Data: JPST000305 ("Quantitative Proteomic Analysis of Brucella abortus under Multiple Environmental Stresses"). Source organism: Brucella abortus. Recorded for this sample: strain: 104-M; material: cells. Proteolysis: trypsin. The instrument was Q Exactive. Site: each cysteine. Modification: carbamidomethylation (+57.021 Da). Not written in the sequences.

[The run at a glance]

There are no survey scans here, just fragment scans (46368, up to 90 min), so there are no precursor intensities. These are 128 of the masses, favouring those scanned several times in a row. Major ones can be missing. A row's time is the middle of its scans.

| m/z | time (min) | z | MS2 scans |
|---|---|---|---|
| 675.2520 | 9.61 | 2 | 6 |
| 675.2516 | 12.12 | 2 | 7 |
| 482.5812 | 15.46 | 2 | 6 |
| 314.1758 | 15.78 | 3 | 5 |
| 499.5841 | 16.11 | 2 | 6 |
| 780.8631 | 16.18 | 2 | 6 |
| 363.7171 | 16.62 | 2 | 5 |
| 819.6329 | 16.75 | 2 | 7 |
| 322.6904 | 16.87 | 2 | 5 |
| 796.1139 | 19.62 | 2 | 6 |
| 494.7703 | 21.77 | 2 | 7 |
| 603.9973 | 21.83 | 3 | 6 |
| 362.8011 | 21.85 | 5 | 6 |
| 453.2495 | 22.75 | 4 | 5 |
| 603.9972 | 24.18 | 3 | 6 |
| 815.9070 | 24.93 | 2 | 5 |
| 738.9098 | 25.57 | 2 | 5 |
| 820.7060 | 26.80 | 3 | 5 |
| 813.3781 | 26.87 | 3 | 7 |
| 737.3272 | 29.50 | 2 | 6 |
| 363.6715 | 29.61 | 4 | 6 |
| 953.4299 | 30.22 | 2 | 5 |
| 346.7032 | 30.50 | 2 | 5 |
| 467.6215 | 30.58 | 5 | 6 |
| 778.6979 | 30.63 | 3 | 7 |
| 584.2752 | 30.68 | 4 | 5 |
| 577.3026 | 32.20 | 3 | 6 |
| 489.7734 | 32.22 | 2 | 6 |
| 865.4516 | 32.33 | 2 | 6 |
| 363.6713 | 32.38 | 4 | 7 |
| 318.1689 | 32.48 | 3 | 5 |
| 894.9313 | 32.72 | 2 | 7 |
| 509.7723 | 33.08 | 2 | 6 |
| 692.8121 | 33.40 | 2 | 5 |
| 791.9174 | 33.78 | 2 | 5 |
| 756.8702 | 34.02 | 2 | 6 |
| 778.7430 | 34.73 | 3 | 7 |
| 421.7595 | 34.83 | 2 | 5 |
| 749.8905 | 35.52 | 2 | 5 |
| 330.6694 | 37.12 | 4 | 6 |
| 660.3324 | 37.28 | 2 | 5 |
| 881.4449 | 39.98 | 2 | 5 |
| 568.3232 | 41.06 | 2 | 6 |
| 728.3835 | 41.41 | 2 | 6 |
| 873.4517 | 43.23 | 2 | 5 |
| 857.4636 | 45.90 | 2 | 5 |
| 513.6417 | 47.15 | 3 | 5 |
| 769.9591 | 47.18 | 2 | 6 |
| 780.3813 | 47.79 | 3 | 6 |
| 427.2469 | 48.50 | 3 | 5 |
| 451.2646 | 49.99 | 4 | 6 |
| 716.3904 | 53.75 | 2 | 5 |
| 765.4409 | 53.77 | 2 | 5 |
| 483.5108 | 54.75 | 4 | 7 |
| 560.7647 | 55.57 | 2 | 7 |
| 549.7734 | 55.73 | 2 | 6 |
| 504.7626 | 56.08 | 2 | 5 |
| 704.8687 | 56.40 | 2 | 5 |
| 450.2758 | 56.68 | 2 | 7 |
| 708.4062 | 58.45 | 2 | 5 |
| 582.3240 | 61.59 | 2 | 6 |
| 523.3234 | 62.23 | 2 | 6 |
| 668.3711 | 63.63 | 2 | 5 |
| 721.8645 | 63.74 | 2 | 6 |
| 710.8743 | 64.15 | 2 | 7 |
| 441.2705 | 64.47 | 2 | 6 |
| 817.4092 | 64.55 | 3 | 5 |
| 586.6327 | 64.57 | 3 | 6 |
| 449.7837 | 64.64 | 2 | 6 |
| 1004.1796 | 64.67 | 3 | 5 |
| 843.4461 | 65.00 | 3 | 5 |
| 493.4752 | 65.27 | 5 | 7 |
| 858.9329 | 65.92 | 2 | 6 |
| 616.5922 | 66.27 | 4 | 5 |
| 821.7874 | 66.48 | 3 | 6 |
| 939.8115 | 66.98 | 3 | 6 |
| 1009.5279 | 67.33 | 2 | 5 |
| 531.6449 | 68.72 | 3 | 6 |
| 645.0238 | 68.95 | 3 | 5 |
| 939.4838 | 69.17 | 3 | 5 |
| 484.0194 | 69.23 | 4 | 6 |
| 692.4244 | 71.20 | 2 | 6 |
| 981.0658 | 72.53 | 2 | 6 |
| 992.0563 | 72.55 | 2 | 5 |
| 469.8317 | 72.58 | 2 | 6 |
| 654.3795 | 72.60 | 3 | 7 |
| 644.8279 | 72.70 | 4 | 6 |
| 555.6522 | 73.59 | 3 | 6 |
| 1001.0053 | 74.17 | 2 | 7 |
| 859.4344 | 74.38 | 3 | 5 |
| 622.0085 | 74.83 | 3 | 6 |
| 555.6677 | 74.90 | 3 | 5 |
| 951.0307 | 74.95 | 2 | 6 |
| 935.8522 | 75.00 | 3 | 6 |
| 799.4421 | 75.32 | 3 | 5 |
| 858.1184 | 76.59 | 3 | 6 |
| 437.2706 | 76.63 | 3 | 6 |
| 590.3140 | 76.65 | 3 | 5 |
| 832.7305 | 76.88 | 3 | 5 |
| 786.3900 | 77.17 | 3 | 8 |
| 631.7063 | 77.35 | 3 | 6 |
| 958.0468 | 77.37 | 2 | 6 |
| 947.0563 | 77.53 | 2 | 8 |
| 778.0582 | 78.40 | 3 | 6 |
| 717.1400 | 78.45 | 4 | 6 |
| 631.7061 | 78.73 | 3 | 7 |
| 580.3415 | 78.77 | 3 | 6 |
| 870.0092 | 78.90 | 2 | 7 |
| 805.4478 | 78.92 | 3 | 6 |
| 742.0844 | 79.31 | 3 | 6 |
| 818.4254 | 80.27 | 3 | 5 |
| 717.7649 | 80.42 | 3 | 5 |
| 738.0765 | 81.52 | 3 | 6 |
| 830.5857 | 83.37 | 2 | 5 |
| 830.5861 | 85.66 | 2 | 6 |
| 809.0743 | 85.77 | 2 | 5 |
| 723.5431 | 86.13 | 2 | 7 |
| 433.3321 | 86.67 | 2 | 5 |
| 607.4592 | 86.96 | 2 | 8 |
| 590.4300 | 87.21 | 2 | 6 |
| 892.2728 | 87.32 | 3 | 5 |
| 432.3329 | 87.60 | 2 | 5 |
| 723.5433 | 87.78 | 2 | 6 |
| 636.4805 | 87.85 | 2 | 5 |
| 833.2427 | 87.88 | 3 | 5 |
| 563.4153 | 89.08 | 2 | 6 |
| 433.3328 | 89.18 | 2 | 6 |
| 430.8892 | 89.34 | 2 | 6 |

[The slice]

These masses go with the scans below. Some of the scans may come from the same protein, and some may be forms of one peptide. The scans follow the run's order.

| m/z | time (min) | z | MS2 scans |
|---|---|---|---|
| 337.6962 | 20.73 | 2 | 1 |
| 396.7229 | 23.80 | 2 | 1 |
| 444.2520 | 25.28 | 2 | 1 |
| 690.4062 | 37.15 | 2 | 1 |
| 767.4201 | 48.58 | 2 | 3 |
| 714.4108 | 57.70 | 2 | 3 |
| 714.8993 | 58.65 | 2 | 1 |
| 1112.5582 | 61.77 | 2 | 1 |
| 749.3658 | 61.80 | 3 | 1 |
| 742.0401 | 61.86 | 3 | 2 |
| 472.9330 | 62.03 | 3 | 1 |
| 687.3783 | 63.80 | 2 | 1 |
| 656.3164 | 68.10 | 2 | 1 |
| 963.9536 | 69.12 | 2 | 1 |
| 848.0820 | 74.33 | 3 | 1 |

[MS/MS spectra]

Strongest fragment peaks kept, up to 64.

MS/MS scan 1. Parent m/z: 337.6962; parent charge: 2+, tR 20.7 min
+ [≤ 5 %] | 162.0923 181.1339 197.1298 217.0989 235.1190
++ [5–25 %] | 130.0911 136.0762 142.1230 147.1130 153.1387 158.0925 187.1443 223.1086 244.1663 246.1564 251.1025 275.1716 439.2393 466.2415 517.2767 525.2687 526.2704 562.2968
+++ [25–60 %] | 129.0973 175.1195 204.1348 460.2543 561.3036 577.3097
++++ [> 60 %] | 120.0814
Candidates:
- IAASGAGK (60%)
Protein: DNA repair protein RadA (radA, Q2YMH5), if the peptide is right
Assignments: 147.1130: y1, 204.1348: y2, 275.1716: y3, 561.3036: y7

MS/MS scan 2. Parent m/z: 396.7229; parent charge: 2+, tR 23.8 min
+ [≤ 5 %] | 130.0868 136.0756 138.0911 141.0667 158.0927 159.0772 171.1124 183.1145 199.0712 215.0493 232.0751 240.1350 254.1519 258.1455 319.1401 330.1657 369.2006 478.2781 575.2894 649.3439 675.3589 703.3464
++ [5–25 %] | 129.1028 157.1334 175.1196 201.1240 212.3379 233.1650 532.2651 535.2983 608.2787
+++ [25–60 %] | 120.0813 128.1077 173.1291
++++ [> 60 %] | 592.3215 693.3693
Candidates:
- VTGGGFVR (99%)
Protein: DNA repair protein RadA (radA, Q2YMH5)
Assignments: 120.0813: immonium F, 141.0667: int(TG-H2O), 158.0927: y1-NH3, 159.0772: int(TG), 173.1291: a2, 175.1196: y1, 183.1145: b2-H2O, 201.1240: b2, 240.1350: b3-H2O, 258.1455: b3, 319.1401: int(GGGF), 478.2781: y4, 535.2983: y5, 575.2894: y6-NH3, 592.3215: y6, 675.3589: y7-H2O, 693.3693: y7

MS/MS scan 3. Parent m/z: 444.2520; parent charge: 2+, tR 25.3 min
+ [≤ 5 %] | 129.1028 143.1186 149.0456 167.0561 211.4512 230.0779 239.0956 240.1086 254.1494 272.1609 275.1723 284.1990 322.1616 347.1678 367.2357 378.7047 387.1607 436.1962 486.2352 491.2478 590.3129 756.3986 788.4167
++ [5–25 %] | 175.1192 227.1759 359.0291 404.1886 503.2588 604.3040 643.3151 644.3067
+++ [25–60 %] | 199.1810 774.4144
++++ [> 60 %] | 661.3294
Candidates:
- ILGTVGGDR (99%)
Protein: Phosphoribosylformylglycinamidine synthase subunit PurL (purL, Q57DR8)
Assignments: 175.1192: y1, 199.1810: a2, 227.1759: b2, 230.0779: int(GGD), 254.1494: int(LGT-H2O), 272.1609: int(LGT), 284.1990: b3, 322.1616: y7-H2O²⁺, 347.1678: y3, 367.2357: b4-H2O, 378.7047: y8-H2O²⁺, 387.1607: y4-NH3, 404.1886: y4, 486.2352: y5-NH3, 503.2588: y5, 604.3040: y6, 643.3151: y7-H2O, 644.3067: y7-NH3, 661.3294: y7, 756.3986: y8-H2O, 774.4144: y8

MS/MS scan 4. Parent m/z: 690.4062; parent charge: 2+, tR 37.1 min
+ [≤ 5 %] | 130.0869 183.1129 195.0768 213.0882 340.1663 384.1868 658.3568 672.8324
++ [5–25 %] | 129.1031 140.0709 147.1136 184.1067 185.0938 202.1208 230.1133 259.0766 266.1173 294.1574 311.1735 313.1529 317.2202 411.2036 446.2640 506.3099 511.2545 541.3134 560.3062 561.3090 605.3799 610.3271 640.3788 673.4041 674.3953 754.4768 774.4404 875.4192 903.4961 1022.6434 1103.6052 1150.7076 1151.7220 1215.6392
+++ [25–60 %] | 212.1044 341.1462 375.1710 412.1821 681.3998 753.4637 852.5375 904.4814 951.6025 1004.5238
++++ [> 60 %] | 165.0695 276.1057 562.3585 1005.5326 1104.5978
Candidates:
- QTGAAVVLVGHVTK (99%)
Protein: DNA repair protein RadA (radA, Q2YMH5)
Assignments: 129.1031: y1-H2O, 130.0869: y1-NH3, 147.1136: y1, 202.1208: a2, 212.1044: b2-H2O, 213.0882: b2-NH3, 230.1133: b2, 294.1574: int(VGH), 340.1663: b4-H2O, 341.1462: b4-NH3, 411.2036: b5-H2O, 412.1821: b5-NH3, 511.2545: b6-NH3, 541.3134: y5, 610.3271: b7-NH3, 640.3788: y6, 681.3998: precursor-H2O²⁺, 753.4637: y7, 852.5375: y8, 951.6025: y9, 1022.6434: y10, 1150.7076: y12
Apparently also in the isolation window: M[Oxidation]QVTETLNEGLK (2+), giving 317.2202: y3, 375.1710: b3, 446.2640: y4, 560.3062: y5, 774.4404: y7, 1103.6052: y10

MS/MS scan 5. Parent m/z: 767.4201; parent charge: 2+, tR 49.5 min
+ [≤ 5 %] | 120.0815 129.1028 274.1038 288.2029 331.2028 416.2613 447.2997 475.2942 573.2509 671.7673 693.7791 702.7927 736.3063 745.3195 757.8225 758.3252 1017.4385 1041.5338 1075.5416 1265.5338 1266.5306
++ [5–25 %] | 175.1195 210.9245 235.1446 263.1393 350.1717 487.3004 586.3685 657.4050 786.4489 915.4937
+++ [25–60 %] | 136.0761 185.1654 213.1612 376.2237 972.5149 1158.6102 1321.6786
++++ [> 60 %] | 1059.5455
Candidates:
- IVYVSGEEAVAQIR (99%)
Protein: DNA repair protein RadA (radA, Q2YMH5)
Assignments: 136.0761: immonium Y, 175.1195: y1, 185.1654: a2, 213.1612: b2, 235.1446: int(VY-CO), 263.1393: int(VY), 274.1038: int(SGE), 288.2029: y2, 350.1717: int(YVS), 376.2237: b3, 416.2613: y3, 447.2997: a4, 475.2942: b4, 487.3004: y4, 586.3685: y5, 657.4050: y6, 786.4489: y7, 915.4937: y8, 972.5149: y9, 1041.5338: y10-H2O, 1059.5455: y10, 1158.6102: y11, 1321.6786: y12

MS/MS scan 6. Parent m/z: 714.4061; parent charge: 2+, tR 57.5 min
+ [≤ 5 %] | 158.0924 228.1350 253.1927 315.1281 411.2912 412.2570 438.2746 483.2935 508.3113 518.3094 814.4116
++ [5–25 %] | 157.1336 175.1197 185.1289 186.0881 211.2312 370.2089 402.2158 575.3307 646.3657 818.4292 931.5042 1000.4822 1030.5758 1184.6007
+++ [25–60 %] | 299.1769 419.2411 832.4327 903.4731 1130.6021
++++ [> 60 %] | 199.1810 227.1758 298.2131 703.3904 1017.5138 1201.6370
Candidates:
- LIALNAEGAGVPFR (99%)
Protein: Phosphoribosylformylglycinamidine synthase subunit PurL (purL, Q57DR8)
Assignments: 157.1336: int(IA-CO), 158.0924: y1-NH3, 175.1197: y1, 185.1289: int(IA), 186.0881: int(NA), 199.1810: a2, 227.1758: b2, 228.1350: int(LN), 298.2131: b3, 315.1281: int(NAE), 370.2089: int(ALNA), 402.2158: y3-NH3, 412.2570: int(IALN), 419.2411: y3, 508.3113: b5-NH3, 518.3094: y4, 575.3307: y5, 646.3657: y6, 703.3904: y7, 832.4327: y8, 903.4731: y9, 1000.4822: y10-NH3, 1017.5138: y10, 1130.6021: y11, 1184.6007: y12-NH3, 1201.6370: y12

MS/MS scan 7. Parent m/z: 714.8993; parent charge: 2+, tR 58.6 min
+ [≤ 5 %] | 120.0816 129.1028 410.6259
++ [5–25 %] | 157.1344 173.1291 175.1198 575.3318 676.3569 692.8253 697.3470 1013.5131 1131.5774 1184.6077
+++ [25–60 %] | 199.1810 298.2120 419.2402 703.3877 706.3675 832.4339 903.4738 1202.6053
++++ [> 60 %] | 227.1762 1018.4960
Compared with scan 6, this peptide measures about 0.99 Da heavier. Recurring here: that scan's b2, b3, y1, y3, y5, y7, y8 and y9. Moved by the same mass: that scan's y10 to 1018.4960, y11 to 1131.5774, y12 to 1202.6053.
Candidates:
- LIALN[Deamidated]AEGAGVPFR (99%)
Protein: Phosphoribosylformylglycinamidine synthase subunit PurL (purL, Q57DR8)
Assignments: 120.0816: immonium F, 175.1198: y1, 199.1810: a2, 227.1762: b2, 298.2120: b3, 419.2402: y3, 575.3318: y5, 703.3877: y7, 832.4339: y8, 903.4738: y9, 1018.4960: y10, 1131.5774: y11, 1184.6077: y12-H2O, 1202.6053: y12

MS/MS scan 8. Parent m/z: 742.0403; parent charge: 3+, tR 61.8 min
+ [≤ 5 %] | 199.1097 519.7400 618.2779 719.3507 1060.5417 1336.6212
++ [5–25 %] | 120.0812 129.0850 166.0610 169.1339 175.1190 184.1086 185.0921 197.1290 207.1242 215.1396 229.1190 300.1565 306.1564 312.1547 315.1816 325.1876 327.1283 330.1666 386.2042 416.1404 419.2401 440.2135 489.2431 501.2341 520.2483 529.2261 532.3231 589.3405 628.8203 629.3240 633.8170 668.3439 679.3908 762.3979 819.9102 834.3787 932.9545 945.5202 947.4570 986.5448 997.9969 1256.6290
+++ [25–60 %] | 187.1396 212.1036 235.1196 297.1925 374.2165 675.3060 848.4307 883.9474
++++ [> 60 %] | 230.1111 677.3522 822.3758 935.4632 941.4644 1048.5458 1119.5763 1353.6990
Candidates:
- GATLDAGDGLPHALLFGEDQAR (99%)
Protein: Phosphoribosylformylglycinamidine synthase subunit PurL (purL, Q57DR8)
Assignments: 120.0812: immonium F, 175.1190: y1, 197.1290: int(TL-H2O), 207.1242: int(PH-CO), 212.1036: b3-H2O, 215.1396: int(TL), 229.1190: int(LD), 230.1111: b3, 235.1196: int(PH), 300.1565: int(LDA), 306.1564: int(PHA), 312.1547: int(TLD-H2O), 325.1876: b4-H2O, 330.1666: int(TLD), 374.2165: y3, 419.2401: int(LPHA), 440.2135: b5-H2O, 489.2431: y4, 532.3231: int(PHALL), 618.2779: y5, 628.8203: y11²⁺, 668.3439: y12-H2O²⁺, 675.3060: y6, 677.3522: y12²⁺, 679.3908: int(PHALLF), 762.3979: y14²⁺, 819.9102: y15²⁺, 822.3758: y7, 848.4307: y16²⁺, 883.9474: y17²⁺, 932.9545: y18-NH3²⁺, 935.4632: y8, 941.4644: y18²⁺, 997.9969: y19²⁺, 1048.5458: y9, 1119.5763: y10, 1256.6290: y11, 1353.6990: y12

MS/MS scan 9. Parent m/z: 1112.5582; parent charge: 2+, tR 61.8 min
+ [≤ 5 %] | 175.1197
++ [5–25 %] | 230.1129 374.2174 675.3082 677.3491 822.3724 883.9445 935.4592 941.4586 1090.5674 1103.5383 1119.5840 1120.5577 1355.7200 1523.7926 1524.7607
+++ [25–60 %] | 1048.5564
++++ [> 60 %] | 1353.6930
Same neutral mass as scan 8, at another charge and at about the same time. Recurring here: scan 8's y7, y8, y9, y10, y12, y12²⁺, y17²⁺ and y18²⁺.
Candidates:
- GATLDAGDGLPHALLFGEDQAR (99%)
Protein: Phosphoribosylformylglycinamidine synthase subunit PurL (purL, Q57DR8)
Assignments: 175.1197: y1, 230.1129: b3, 374.2174: y3, 675.3082: y6, 677.3491: y12²⁺, 822.3724: y7, 883.9445: y17²⁺, 935.4592: y8, 941.4586: y18²⁺, 1048.5564: y9, 1103.5383: precursor-H2O²⁺, 1119.5840: y10, 1353.6930: y12, 1523.7926: y14

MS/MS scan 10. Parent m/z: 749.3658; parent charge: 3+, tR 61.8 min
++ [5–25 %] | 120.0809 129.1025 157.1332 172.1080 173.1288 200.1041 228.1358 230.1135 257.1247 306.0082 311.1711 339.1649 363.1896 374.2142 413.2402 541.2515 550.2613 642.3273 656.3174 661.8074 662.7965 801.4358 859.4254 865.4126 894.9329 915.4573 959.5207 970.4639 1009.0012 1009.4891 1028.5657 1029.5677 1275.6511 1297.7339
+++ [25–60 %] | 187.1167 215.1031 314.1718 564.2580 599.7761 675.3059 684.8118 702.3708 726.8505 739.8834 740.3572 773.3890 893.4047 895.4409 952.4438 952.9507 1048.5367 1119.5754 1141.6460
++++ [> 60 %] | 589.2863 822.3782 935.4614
Against scan 9, the neutral mass is about 21.97 Da heavier. Shared peaks include that scan's b3, y3, y6, y7, y8, y9 and y10. Shifted by that mass, divided by the ion's charge: that scan's y17²⁺ to 894.9329, y18²⁺ to 952.4438.
Candidates:
- GATLDAGDGLPHALLFGEDQAR plus a sodium ion in place of a proton (+21.982 Da), site not determined (90%)
Protein: Phosphoribosylformylglycinamidine synthase subunit PurL (purL, Q57DR8)
Assignments: 120.0809: immonium F, 230.1135: b3, 374.2142: y3, 564.2580: b12²⁺, 599.7761: b13²⁺, 656.3174: b14²⁺, 675.3059: y6, 822.3782: y7, 859.4254: y16²⁺, 893.4047: b10, 894.9329: y17²⁺, 935.4614: y8, 952.4438: y18²⁺, 952.9507: y18²⁺ isotope, 1009.0012: y19²⁺, 1048.5367: y9, 1119.5754: y10

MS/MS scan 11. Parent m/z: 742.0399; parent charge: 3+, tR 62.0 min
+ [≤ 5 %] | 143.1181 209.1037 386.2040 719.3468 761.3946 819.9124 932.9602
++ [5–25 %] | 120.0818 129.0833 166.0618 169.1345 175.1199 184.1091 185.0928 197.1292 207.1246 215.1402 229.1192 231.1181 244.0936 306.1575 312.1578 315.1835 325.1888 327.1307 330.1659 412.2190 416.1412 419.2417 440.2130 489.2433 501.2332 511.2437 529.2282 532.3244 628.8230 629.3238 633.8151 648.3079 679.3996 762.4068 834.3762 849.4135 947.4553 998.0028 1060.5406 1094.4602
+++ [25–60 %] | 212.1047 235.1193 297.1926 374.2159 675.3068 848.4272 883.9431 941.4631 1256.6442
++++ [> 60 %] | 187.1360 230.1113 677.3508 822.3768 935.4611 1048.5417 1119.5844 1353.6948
Same precursor as scan 8 and at about the same time. Shared peaks include that scan's y12, y12²⁺, y14²⁺, y15²⁺, y16²⁺, y17²⁺, y18²⁺ and y19²⁺.
Candidates:
- GATLDAGDGLPHALLFGEDQAR (99%)
Protein: Phosphoribosylformylglycinamidine synthase subunit PurL (purL, Q57DR8)
Assignments: 120.0818: immonium F, 175.1199: y1, 197.1292: int(TL-H2O), 207.1246: int(PH-CO), 209.1037: int(HA), 212.1047: b3-H2O, 215.1402: int(TL), 229.1192: int(LD), 230.1113: b3, 235.1193: int(PH), 244.0936: int(DQ), 306.1575: int(PHA), 312.1578: int(TLD-H2O), 325.1888: b4-H2O, 330.1659: int(TLD), 374.2159: y3, 419.2417: int(LPHA), 440.2130: b5-H2O, 489.2433: y4, 532.3244: int(PHALL), 628.8230: y11²⁺, 629.3238: y11²⁺ isotope, 675.3068: y6, 677.3508: y12²⁺, 679.3996: int(PHALLF), 762.4068: y14²⁺, 819.9124: y15²⁺, 822.3768: y7, 848.4272: y16²⁺, 883.9431: y17²⁺, 935.4611: y8, 941.4631: y18²⁺, 998.0028: y19²⁺, 1048.5417: y9, 1119.5844: y10, 1256.6442: y11, 1353.6948: y12

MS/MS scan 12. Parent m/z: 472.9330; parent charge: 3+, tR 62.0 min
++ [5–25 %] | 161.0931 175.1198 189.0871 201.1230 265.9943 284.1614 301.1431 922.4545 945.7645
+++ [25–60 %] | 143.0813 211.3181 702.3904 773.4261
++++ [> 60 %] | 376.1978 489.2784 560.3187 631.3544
Candidates:
- STLLTQAAAALSNR (99%)
Protein: DNA repair protein RadA (radA, Q2YMH5)
Assignments: 143.0813: int(AA), 161.0931: a2, 175.1198: y1, 189.0871: b2, 201.1230: int(LS), 284.1614: b3-H2O, 376.1978: y3, 489.2784: y4, 560.3187: y5, 631.3544: y6, 702.3904: y7, 773.4261: y8

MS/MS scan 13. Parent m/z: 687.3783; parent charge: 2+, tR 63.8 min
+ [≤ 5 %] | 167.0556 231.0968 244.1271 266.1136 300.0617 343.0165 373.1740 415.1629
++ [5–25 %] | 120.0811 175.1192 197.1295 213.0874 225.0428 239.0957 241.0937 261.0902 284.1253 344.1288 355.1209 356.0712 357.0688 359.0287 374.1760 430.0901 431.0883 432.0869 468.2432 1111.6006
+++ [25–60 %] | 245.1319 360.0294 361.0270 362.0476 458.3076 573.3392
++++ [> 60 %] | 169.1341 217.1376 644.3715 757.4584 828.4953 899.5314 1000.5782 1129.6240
Candidates:
- LMETAALADLVAR (99%)
Protein: DNA repair protein RadA (radA, Q2YMH5)
Assignments: 175.1192: y1, 213.0874: int(ET-H2O), 217.1376: a2, 231.0968: int(ET), 245.1319: b2, 261.0902: int(ME), 373.1740: int(ETAA), 374.1760: b3, 458.3076: y4, 573.3392: y5, 644.3715: y6, 757.4584: y7, 828.4953: y8, 899.5314: y9, 1000.5782: y10, 1129.6240: y11

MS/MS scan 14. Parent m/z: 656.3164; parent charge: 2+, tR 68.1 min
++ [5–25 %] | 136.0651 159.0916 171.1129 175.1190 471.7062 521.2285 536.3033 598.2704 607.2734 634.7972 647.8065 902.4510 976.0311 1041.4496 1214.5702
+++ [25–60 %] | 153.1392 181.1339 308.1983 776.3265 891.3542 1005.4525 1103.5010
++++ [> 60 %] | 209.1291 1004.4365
Candidates: no peptide assigned

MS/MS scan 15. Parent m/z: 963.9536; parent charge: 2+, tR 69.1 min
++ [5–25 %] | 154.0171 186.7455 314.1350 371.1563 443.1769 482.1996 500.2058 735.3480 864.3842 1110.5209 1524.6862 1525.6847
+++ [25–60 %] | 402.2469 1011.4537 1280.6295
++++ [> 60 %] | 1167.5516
Candidates:
- FGPTDEIGVFEMSDGGLR (90%)
Protein: DNA repair protein RadA (radA, Q2YMH5)
Assignments: 314.1350: int(PTD), 371.1563: int(GPTD), 402.2469: y4, 443.1769: int(PTDE), 500.2058: b5-H2O, 735.3480: y7, 864.3842: y8, 1011.4537: y9, 1110.5209: y10, 1167.5516: y11, 1280.6295: y12, 1524.6862: y14, 1525.6847: y14 isotope

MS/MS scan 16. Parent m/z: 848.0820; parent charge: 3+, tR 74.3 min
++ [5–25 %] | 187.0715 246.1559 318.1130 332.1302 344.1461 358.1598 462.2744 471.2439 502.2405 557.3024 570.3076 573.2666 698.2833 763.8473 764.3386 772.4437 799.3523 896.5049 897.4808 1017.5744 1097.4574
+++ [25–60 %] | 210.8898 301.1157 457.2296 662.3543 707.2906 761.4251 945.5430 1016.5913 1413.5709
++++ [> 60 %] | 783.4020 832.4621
Candidates:
- N[Deamidated]GQVTACHDLSDGGLAIAVAEMAIK (85%)
Protein: Phosphoribosylformylglycinamidine synthase subunit PurL (purL, Q57DR8)
Assignments: 301.1157: b3, 332.1302: int(AEM), 462.2744: y4, 662.3543: y6, 698.2833: b14-H2O²⁺, 707.2906: b14²⁺, 761.4251: y7, 799.3523: b16²⁺, 832.4621: y8, 945.5430: y9, 1016.5913: y10, 1097.4574: b10, 1413.5709: b14

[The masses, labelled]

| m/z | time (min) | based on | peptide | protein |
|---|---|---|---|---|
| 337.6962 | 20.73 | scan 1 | IAASGAGK (uncertain) | radA, if the peptide is right |
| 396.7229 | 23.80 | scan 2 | VTGGGFVR | radA |
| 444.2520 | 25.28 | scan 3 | ILGTVGGDR | purL |
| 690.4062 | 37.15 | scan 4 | QTGAAVVLVGHVTK | radA |
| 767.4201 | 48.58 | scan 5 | IVYVSGEEAVAQIR | radA |
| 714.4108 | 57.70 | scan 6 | LIALNAEGAGVPFR | purL |
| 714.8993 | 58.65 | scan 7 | LIALN[Deamidated]AEGAGVPFR | purL |
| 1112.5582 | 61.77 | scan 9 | GATLDAGDGLPHALLFGEDQAR | purL |
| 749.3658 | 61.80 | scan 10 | GATLDAGDGLPHALLFGEDQAR with a sodium ion in place of a proton (+21.982 Da); the site is not settled | purL |
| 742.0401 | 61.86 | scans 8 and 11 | GATLDAGDGLPHALLFGEDQAR | purL |
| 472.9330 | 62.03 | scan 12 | STLLTQAAAALSNR | radA |
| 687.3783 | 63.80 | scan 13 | LMETAALADLVAR | radA |
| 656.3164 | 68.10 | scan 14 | no label | - |
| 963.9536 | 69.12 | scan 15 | FGPTDEIGVFEMSDGGLR | radA |
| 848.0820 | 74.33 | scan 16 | N[Deamidated]GQVTACHDLSDGGLAIAVAEMAIK | purL |

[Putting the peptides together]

- Scans 2, 4, 5, 12, 13 and 15: 6 peptides of DNA repair protein RadA (radA, Q2YMH5). These scans cover residues 83-90, 105-118, 122-135, 212-225, 263-280 and 446-458 of its 467 residues. Scan 1 may belong here too.
- Scans 3, 6, 7, 8, 9, 10, 11 and 16: 4 peptides of Phosphoribosylformylglycinamidine synthase subunit PurL (purL, Q57DR8). These scans cover residues 623-647, 651-672 and 684-706 of its 740 residues.